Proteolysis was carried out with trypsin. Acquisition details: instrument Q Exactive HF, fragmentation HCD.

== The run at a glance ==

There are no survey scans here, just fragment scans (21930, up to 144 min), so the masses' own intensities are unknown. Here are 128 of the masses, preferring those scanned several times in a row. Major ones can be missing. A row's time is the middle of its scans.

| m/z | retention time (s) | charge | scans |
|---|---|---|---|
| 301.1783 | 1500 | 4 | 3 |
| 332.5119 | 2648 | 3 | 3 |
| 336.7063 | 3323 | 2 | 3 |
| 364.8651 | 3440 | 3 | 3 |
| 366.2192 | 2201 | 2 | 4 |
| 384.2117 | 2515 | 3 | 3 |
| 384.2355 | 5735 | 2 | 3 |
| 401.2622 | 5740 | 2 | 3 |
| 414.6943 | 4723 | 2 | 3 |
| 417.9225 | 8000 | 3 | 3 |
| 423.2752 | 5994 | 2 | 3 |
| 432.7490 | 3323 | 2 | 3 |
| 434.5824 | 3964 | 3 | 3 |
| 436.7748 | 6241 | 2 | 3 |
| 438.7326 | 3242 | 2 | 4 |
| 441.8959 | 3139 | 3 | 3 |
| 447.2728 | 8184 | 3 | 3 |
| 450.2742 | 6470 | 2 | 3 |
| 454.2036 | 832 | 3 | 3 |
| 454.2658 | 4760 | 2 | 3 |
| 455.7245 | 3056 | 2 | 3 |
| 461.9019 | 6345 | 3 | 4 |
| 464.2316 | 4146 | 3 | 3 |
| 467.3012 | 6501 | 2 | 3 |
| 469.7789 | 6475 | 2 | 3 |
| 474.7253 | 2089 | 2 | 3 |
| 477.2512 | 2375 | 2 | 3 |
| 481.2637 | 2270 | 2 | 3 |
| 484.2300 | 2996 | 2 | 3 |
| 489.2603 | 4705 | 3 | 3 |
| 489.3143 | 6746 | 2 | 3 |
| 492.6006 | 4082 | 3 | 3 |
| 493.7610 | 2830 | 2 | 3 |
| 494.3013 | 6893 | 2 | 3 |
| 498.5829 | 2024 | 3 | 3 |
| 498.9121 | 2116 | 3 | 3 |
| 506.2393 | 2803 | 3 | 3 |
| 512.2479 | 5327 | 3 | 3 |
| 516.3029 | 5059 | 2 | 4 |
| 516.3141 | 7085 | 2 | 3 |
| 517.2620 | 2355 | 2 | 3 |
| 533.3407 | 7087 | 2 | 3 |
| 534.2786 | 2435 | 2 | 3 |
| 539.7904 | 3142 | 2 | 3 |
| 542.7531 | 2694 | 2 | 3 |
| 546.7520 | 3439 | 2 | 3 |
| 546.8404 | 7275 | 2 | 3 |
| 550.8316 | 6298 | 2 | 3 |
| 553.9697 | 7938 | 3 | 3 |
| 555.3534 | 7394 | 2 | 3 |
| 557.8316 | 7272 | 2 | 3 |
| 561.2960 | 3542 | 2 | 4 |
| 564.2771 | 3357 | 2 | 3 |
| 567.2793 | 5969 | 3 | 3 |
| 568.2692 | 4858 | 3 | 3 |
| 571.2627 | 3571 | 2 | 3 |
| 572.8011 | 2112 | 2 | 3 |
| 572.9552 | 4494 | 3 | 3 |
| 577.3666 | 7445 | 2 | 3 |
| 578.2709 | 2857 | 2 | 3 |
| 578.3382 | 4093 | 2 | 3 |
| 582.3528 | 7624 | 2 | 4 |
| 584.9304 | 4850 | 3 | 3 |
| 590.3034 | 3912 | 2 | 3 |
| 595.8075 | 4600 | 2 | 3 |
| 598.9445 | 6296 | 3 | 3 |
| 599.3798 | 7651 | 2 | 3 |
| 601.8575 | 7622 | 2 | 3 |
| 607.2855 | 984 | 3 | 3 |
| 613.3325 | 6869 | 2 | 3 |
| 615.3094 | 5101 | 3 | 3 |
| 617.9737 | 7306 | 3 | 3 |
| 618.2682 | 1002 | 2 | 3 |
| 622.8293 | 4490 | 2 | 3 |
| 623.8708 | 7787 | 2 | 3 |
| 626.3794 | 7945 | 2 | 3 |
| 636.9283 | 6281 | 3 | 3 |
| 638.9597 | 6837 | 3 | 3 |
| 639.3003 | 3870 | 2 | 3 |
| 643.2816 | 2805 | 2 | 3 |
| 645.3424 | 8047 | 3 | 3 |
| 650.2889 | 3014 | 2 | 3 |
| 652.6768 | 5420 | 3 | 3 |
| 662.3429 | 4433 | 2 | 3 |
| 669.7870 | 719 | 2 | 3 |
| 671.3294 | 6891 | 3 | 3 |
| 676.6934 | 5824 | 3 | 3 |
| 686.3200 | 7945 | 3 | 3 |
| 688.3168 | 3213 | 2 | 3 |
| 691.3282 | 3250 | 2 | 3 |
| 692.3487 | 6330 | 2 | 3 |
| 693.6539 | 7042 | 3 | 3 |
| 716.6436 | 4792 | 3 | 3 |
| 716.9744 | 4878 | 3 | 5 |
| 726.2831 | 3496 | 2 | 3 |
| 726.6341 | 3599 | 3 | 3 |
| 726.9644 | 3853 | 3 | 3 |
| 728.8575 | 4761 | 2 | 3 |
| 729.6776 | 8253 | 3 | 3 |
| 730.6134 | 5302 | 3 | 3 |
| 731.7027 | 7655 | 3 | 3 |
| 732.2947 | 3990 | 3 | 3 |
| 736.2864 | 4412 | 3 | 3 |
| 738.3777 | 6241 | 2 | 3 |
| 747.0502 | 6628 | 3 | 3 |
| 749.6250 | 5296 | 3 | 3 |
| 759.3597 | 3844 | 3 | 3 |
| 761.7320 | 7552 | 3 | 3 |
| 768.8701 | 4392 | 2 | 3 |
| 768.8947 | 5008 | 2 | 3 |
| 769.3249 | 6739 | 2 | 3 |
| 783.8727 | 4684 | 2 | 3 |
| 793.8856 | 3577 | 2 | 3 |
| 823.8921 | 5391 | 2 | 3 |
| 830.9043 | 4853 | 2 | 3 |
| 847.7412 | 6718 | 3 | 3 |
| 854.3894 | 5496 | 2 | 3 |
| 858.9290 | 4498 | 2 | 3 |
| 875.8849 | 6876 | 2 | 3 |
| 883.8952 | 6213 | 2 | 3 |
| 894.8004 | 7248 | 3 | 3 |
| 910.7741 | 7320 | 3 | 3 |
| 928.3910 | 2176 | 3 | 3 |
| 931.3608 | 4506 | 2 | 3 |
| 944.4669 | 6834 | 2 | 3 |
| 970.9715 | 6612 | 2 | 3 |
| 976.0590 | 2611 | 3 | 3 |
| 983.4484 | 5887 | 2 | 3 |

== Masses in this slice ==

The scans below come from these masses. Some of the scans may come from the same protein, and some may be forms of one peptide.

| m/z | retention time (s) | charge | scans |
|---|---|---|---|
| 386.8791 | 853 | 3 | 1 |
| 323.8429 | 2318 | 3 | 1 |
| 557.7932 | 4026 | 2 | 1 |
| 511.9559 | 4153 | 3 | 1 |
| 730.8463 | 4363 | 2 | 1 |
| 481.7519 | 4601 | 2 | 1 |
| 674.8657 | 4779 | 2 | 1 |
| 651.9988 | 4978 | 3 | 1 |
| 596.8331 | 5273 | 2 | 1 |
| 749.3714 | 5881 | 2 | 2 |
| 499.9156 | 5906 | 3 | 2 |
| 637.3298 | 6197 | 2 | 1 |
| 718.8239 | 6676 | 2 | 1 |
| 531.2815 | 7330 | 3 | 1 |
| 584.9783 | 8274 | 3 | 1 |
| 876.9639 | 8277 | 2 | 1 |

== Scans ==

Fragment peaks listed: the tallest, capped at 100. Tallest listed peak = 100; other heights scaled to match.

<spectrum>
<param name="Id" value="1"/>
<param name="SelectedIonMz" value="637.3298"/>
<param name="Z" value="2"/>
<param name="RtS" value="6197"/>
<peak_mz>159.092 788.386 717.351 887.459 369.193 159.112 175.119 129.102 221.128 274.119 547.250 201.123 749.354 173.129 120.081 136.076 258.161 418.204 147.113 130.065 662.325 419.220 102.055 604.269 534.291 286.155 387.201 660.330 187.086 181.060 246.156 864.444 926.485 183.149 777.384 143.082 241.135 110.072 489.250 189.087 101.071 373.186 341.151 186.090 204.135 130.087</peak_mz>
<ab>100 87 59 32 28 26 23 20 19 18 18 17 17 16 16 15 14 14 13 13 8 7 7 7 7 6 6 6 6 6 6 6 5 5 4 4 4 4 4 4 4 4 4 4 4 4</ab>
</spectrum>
Assigned peaks:
y1 +R: 175.119
y4 +GAD: 418.204
y5 +E: 547.250
y6 +L: 660.330
y7 +G: 717.351
y8 +A: 788.386
y9 +V: 887.459
b2 +LS: 201.123
b3 +W: 387.201
b3-H2O: 369.193
a2: 173.129
int WV-CO: 258.161
int SW: 274.119
int WV: 286.155
int SWV: 373.186
imm E: 102.055
imm W: 159.092
Call: LSWVAGLEGADR
Estimated probability: 99%

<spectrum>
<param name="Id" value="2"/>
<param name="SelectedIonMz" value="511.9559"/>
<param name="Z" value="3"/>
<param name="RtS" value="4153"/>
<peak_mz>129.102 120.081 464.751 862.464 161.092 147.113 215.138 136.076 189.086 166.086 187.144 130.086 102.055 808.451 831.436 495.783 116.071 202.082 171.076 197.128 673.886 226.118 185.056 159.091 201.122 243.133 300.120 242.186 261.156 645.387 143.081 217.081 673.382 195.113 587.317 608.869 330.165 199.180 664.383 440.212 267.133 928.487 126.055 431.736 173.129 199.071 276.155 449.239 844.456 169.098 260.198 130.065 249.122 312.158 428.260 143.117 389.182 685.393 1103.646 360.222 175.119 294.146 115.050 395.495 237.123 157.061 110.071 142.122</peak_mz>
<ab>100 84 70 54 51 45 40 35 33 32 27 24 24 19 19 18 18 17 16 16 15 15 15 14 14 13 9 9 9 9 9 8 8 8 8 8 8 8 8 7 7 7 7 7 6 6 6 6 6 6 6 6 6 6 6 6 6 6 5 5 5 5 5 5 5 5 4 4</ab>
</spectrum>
Assigned peaks:
y1 +K: 147.113
y2 +E: 276.155
y7: 862.464
y7(2+): 431.736
y8(2+) +K: 495.783
y9 +I: 1103.646
y10(2+) +I: 608.869
y11(2+) +E: 673.382
b2 +TS: 189.086
y1-H2O: 129.102
y1-NH3: 130.086
y7-H2O: 844.456
y11-H2O(2+): 664.383
b2-H2O: 171.076
b3-H2O: 300.120
a2: 161.092
int SEI: 330.165
int PQY: 389.182
int PQYVV: 587.317
imm E: 102.055
imm Y: 136.076
Call: TSEIIKPQYVVEK
Estimated probability: 99%

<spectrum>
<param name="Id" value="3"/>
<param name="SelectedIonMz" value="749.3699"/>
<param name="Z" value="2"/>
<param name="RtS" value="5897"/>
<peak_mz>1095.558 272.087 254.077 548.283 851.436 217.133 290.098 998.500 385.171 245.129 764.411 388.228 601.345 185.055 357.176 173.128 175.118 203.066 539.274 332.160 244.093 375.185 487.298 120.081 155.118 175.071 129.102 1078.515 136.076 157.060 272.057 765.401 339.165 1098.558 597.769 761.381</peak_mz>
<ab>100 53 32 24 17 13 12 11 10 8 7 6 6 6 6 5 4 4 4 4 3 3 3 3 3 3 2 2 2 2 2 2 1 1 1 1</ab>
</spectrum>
Assigned peaks:
y1 +R: 175.118
y4 +GGV: 388.228
y5 +V: 487.298
y6 +N: 601.345
y7 +Y: 764.411
y8 +S: 851.436
y9 +F: 998.500
y10 +P: 1095.558
y10(2+): 548.283
b2 +DS: 203.066
b3 +S: 290.098
y10-NH3: 1078.515
y10-H2O(2+): 539.274
b2-H2O: 185.055
b3-H2O: 272.087
b4-H2O: 385.171
a2: 175.071
int PF-CO: 217.133
int PF: 245.129
int PFS: 332.160
imm F: 120.081
imm Y: 136.076
Call: DSSIPFSYNVGGVR
Estimated probability: 99%

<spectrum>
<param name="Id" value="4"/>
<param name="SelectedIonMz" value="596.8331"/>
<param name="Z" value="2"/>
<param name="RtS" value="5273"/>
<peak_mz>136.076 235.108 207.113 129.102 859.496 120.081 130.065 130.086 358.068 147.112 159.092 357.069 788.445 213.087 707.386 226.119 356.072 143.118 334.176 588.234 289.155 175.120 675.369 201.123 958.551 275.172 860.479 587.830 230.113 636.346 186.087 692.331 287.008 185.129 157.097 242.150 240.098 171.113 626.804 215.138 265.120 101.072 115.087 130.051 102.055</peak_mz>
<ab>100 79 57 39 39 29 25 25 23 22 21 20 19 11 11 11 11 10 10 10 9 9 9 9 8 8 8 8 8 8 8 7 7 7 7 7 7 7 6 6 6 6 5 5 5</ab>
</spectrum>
Assigned peaks:
y1 +K: 147.112
y2 +Q: 275.172
y6: 675.369
y7 +L: 788.445
y8 +A: 859.496
y9 +V: 958.551
b2 +YA: 235.108
b3 +V: 334.176
y1-H2O: 129.102
y1-NH3: 130.086
a2: 207.113
p-H2O(2+): 587.830
int AV-CO: 143.118
int AV: 171.113
int AL: 185.129
int LT: 215.138
int LQ: 242.150
imm Q: 101.072
imm Y: 136.076
Call: YAVALTDALQK
Estimated probability: 99%

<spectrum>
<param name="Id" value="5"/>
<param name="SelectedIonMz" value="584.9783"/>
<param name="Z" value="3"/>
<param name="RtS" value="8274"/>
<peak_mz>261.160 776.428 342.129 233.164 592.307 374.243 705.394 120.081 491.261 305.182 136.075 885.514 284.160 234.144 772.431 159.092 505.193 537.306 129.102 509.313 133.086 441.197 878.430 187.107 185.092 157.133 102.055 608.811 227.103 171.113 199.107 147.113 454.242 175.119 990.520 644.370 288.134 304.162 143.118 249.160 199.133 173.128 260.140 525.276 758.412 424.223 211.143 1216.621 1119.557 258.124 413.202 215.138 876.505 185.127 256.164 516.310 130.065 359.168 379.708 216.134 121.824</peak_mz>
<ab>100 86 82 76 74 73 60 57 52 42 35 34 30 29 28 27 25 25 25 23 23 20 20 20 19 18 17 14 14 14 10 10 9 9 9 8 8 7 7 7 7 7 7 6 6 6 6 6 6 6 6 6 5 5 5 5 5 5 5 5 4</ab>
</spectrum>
Assigned peaks:
y1 +K: 147.113
y2 +S: 234.144
y3 +A: 305.182
y4 +W: 491.261
y5 +T: 592.307
y6 +L: 705.394
y7 +A: 776.428
y9 +DV: 990.520
y10 +E: 1119.557
y11 +P: 1216.621
y11(2+): 608.811
b2 +IF: 261.160
b3 +L: 374.243
b4 +Y: 537.306
b7 +PED: 878.430
y1-H2O: 129.102
y2-H2O: 216.134
y7-H2O: 758.412
y7-H2O(2+): 379.708
a2: 233.164
a4: 509.313
int VA-CO: 143.118
int AL-CO: 157.133
int VA: 171.113
int AL: 185.127
int PE-CO: 199.107
int LT: 215.138
int PE: 227.103
int WA: 258.124
int TW-CO: 260.140
int TW: 288.134
int PED: 342.129
int TWA: 359.168
int FLY: 424.223
int PEDV: 441.197
int YPED: 505.193
imm E: 102.055
imm F: 120.081
imm Y: 136.075
imm W: 159.092
Call: IFLYPEDVALTWASK
Estimated probability: 99%

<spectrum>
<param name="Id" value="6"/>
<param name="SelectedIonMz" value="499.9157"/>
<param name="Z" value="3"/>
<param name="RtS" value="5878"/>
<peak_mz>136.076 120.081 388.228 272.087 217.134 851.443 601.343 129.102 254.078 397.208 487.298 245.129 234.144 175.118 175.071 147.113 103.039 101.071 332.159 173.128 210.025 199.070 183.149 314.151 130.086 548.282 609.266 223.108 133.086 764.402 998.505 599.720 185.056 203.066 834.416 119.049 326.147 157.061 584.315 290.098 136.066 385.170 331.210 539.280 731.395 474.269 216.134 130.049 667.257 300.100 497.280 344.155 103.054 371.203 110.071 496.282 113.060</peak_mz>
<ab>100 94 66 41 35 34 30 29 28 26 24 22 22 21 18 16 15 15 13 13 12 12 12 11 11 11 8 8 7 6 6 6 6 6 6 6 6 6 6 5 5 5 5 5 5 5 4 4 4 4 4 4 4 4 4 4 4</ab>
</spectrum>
The same neutral mass as scan 3, at another charge and at about the same time. Shared peaks include that scan's y1, y4, y5, y6, y7, y8, y9 and y10(2+).
Assigned peaks:
y1 +R: 175.118
y3 +GV: 331.210
y4 +G: 388.228
y5 +V: 487.298
y6 +N: 601.343
y7 +Y: 764.402
y8 +S: 851.443
y9 +F: 998.505
y10(2+) +P: 548.282
b2 +DS: 203.066
b3 +S: 290.098
y4-NH3: 371.203
y6-NH3: 584.315
y8-NH3: 834.416
y10-H2O(2+): 539.280
b2-H2O: 185.056
b3-H2O: 272.087
b4-H2O: 385.170
a2: 175.071
int PF-CO: 217.134
int PF: 245.129
int PFS-H2O: 314.151
int PFS: 332.159
int PFSYN: 609.266
imm F: 120.081
imm Y: 136.076
Call: DSSIPFSYNVGGVR
Estimated probability: 99%

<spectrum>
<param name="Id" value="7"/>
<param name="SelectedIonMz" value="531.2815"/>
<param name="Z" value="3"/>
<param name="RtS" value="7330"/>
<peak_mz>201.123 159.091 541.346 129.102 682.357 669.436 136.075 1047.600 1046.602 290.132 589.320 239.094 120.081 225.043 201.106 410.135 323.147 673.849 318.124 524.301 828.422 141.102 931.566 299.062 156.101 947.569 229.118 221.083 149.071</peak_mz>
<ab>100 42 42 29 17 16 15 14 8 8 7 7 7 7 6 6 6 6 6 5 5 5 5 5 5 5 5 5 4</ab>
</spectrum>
Assigned peaks:
y5: 541.346
y6 +K: 669.436
y8 +YV: 931.566
y9 +D: 1046.602
y10(2+) +M: 589.320
y11(2+) +W: 682.357
b2 +DI: 229.118
y11-NH3(2+): 673.849
a2: 201.123
int WM-CO: 290.132
int WM: 318.124
int MDY: 410.135
imm Y: 136.075
imm W: 159.091
Call: DIWMDYVKPVAVR
Estimated probability: 99%

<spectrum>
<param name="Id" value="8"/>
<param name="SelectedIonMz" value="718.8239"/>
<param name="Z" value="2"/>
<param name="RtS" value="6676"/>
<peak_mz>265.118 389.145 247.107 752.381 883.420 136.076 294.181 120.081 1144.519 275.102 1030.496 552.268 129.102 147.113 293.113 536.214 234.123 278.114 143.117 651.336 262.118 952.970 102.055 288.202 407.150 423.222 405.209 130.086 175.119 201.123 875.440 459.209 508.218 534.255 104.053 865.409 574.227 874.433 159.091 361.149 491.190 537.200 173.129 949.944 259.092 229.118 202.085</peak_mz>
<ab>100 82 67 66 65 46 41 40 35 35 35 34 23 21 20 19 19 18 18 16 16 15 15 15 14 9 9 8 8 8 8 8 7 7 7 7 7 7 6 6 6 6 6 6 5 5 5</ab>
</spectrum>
Assigned peaks: no assignments
Call: unassigned

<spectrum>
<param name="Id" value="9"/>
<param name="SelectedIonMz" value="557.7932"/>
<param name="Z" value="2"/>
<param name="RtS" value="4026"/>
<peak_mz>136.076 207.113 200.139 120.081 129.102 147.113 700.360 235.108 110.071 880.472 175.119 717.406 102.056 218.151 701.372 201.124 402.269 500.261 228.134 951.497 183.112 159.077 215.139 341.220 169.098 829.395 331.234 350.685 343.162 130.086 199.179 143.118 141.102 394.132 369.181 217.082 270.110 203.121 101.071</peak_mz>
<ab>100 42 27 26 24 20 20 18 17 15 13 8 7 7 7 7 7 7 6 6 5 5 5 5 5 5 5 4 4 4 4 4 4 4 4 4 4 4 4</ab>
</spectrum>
Assigned peaks:
y1 +K: 147.113
y2 +A: 218.151
y3 +L: 331.234
y4 +A: 402.269
y7 +DTV: 717.406
y8 +Y: 880.472
y9 +A: 951.497
b2 +YA: 235.108
y1-H2O: 129.102
y1-NH3: 130.086
y2-H2O: 200.139
y2-NH3: 201.124
a2: 207.113
int DT: 217.082
imm Y: 136.076
Call: YAYDTVALAK
Estimated probability: 99%

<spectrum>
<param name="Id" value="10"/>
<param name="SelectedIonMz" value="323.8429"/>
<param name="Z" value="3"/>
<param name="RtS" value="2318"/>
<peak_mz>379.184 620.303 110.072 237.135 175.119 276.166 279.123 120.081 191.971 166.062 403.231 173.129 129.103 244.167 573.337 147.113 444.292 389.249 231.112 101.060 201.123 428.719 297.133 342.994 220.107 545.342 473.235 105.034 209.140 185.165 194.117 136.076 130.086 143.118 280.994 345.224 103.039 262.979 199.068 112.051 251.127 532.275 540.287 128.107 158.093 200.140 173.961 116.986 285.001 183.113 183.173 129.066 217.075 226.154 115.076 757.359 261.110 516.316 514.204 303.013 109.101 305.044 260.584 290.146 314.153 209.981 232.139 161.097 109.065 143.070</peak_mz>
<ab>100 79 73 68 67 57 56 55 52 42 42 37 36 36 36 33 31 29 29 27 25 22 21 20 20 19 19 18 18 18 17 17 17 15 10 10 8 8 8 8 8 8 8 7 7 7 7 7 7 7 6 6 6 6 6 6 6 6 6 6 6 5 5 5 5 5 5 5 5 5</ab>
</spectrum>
Assigned peaks:
y1 +K: 147.113
y2 +P: 244.167
y4 +DN: 473.235
y5 +F: 620.303
y6 +H: 757.359
y6(2+): 379.184
y7(2+) +V: 428.719
y1-H2O: 129.103
y1-NH3: 130.086
y2-H2O: 226.154
a2: 185.165
int HFDN: 514.204
imm H: 110.072
imm F: 120.081
Call: IVHFDNPK
Estimated probability: 99%

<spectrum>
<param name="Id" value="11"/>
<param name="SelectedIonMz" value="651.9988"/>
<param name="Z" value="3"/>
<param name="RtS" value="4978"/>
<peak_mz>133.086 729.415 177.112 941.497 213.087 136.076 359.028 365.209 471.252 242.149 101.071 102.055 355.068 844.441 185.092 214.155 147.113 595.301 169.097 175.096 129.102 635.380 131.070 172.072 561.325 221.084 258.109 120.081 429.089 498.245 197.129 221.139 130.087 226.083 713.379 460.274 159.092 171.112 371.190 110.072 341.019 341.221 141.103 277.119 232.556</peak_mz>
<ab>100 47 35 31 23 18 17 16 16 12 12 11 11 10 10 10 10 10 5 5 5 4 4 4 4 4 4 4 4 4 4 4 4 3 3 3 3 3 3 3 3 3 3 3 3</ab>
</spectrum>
Assigned peaks:
y1 +K: 147.113
y4 +LAE: 460.274
y5 +T: 561.325
y7 +PA: 729.415
y7(2+): 365.209
y8 +D: 844.441
y9 +P: 941.497
y9(2+): 471.252
b2 +QI: 242.149
b6: 713.379
y1-H2O: 129.102
y1-NH3: 130.087
b5-NH3: 595.301
a1: 101.071
a2: 214.155
int LQE: 371.190
imm E: 102.055
Call: QILQETGNEPDPATLAEK
Estimated probability: 90%

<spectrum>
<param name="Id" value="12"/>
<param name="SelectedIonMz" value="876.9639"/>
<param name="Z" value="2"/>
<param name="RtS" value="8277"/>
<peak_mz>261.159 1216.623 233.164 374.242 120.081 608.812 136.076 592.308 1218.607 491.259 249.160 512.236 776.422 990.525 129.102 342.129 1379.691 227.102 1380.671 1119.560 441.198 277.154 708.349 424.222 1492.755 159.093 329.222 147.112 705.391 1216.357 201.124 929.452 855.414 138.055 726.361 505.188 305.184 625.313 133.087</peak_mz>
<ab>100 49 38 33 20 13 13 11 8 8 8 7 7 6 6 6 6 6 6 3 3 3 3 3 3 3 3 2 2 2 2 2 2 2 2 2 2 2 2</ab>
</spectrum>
Same neutral mass as scan 5, at another charge and at about the same time. The peaks in common include scan 5's y4, y5, y6, y7, y9, y10, y11 and y11(2+).
Assigned peaks:
y1 +K: 147.112
y3 +AS: 305.184
y4 +W: 491.259
y5 +T: 592.308
y6 +L: 705.391
y7 +A: 776.422
y9 +DV: 990.525
y10 +E: 1119.560
y11 +P: 1216.623
y11(2+): 608.812
y12 +Y: 1379.691
y13 +L: 1492.755
b2 +IF: 261.159
b3 +L: 374.242
y1-H2O: 129.102
a2: 233.164
int PE: 227.102
int LY-CO: 249.160
int LY: 277.154
int PED: 342.129
int FLY: 424.222
int PEDV: 441.198
int YPED: 505.188
int PEDVA: 512.236
int PEDVAL: 625.313
imm F: 120.081
imm Y: 136.076
imm W: 159.093
Call: IFLYPEDVALTWASK
Estimated probability: 99%

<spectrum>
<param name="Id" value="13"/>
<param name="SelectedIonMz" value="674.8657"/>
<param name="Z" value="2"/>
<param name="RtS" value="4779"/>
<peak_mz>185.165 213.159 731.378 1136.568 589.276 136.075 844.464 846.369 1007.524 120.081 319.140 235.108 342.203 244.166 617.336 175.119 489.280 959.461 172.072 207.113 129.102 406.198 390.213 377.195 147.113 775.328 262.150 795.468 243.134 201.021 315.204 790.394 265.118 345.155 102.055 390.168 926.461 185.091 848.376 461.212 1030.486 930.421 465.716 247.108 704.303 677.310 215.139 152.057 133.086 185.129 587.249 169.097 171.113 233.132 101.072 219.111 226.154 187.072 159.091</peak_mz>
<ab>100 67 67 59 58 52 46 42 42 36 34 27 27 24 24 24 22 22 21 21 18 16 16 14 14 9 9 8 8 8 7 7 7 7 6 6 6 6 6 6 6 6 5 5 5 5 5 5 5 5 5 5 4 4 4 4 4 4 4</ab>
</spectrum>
Assigned peaks:
y1 +R: 175.119
y2 +S: 262.150
y3 +Q: 390.213
y4 +V: 489.280
y5 +Q: 617.336
y6 +N: 731.378
y7 +L: 844.464
y8 +Y: 1007.524
y9 +E: 1136.568
b2 +VL: 213.159
b3 +E: 342.203
a2: 185.165
int LE-CO: 215.139
int LE: 243.134
int LEY: 406.198
imm Q: 101.072
imm E: 102.055
imm Y: 136.075
Call: VLEYLNQVQSR
Estimated probability: 99%

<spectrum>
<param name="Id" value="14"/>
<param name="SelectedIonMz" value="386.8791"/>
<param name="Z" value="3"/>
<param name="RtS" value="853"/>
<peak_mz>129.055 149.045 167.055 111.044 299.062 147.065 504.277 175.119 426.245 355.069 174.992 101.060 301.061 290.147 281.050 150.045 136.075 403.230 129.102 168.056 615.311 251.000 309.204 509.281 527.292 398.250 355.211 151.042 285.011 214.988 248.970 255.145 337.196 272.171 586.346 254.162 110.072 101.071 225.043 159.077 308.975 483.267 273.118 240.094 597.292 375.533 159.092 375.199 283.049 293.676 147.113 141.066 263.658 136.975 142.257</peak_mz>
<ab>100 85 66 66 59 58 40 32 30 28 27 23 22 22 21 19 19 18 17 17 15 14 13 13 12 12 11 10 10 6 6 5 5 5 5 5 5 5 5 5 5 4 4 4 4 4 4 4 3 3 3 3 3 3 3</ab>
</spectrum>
Assigned peaks:
y1 +R: 175.119
y2 +D: 290.147
y3 +I: 403.230
y4 +T: 504.277
b2 +RP: 254.162
b3 +T: 355.211
b4 +A: 426.245
b5 +T: 527.292
y2-NH3: 273.118
y5-NH3: 615.311
b3-H2O: 337.196
b5-H2O: 509.281
b5-H2O(2+): 255.145
a4: 398.250
imm Q: 101.071
Call: RPTATQTIDR
Estimated probability: 99%

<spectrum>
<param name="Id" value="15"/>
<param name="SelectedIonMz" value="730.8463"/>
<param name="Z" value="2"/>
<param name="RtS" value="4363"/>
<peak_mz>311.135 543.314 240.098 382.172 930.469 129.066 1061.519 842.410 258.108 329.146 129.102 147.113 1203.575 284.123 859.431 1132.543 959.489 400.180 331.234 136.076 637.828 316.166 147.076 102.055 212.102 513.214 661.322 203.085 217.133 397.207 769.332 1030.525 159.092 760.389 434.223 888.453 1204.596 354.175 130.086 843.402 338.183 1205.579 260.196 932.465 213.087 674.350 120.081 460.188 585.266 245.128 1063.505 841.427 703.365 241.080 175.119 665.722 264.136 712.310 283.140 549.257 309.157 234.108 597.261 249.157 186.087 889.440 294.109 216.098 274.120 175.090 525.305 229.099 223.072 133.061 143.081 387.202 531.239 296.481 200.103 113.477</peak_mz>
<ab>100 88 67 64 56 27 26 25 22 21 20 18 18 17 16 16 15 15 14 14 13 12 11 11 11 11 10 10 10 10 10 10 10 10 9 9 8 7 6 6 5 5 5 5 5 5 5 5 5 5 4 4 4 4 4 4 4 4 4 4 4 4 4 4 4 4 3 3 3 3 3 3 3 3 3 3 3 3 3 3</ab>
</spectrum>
Assigned peaks:
y1 +K: 147.113
y2 +L: 260.196
y3 +A: 331.234
y5 +PD: 543.314
y6 +M: 674.350
y8 +QG: 859.431
y9 +A: 930.469
y10 +M: 1061.519
y11 +A: 1132.543
y12 +A: 1203.575
b2 +EQ: 258.108
b3 +A: 329.146
b4 +A: 400.180
y1-H2O: 129.102
y1-NH3: 130.086
y5-H2O: 525.305
y8-H2O: 841.427
y8-NH3: 842.410
b2-H2O: 240.098
b2-NH3: 241.080
b3-H2O: 311.135
b4-H2O: 382.172
b5-H2O: 513.214
b7-H2O: 712.310
b8-H2O: 769.332
a1: 102.055
int AA: 143.081
int AM-CO: 175.090
int QG: 186.087
int QA: 200.103
int AM: 203.085
int PD: 213.087
int MP: 229.099
int AAM: 274.120
int PDA: 284.123
int PDAL: 397.207
Call: EQAAMAQGMPDALK
Estimated probability: 99%

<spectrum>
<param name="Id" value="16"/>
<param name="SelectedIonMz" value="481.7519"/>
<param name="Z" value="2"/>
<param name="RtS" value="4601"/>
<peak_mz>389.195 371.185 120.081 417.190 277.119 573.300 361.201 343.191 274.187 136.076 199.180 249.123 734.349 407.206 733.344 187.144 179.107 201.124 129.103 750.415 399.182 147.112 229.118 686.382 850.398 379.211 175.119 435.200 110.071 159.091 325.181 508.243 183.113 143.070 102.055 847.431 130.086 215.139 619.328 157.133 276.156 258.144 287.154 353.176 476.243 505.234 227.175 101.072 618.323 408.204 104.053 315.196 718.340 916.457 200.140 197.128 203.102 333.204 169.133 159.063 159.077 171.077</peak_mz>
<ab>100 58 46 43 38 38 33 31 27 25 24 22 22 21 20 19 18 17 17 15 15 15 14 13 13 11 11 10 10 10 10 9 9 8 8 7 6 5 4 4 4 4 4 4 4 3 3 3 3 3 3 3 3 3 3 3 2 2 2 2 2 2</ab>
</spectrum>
Assigned peaks:
y1 +R: 175.119
y2 +V: 274.187
y4 +SD: 476.243
y5 +P: 573.300
y5(2+): 287.154
y6 +L: 686.382
b2 +FE: 277.119
a2: 249.123
imm E: 102.055
imm F: 120.081
Call: FELPSDVR
Estimated probability: 95%

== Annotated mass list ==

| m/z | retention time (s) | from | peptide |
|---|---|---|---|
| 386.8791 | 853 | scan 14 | RPTATQTIDR |
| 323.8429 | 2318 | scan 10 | IVHFDNPK |
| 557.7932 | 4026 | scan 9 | YAYDTVALAK |
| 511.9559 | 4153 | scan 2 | TSEIIKPQYVVEK |
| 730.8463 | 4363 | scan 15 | EQAAMAQGMPDALK |
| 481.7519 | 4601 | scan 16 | FELPSDVR |
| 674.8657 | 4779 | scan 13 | VLEYLNQVQSR |
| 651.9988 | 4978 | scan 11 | QILQETGNEPDPATLAEK |
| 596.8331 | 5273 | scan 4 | YAVALTDALQK |
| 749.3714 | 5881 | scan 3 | DSSIPFSYNVGGVR |
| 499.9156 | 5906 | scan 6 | DSSIPFSYNVGGVR |
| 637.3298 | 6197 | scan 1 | LSWVAGLEGADR |
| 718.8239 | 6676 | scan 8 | unknown |
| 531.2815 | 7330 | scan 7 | DIWMDYVKPVAVR |
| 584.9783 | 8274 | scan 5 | IFLYPEDVALTWASK |
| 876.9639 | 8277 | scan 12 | IFLYPEDVALTWASK |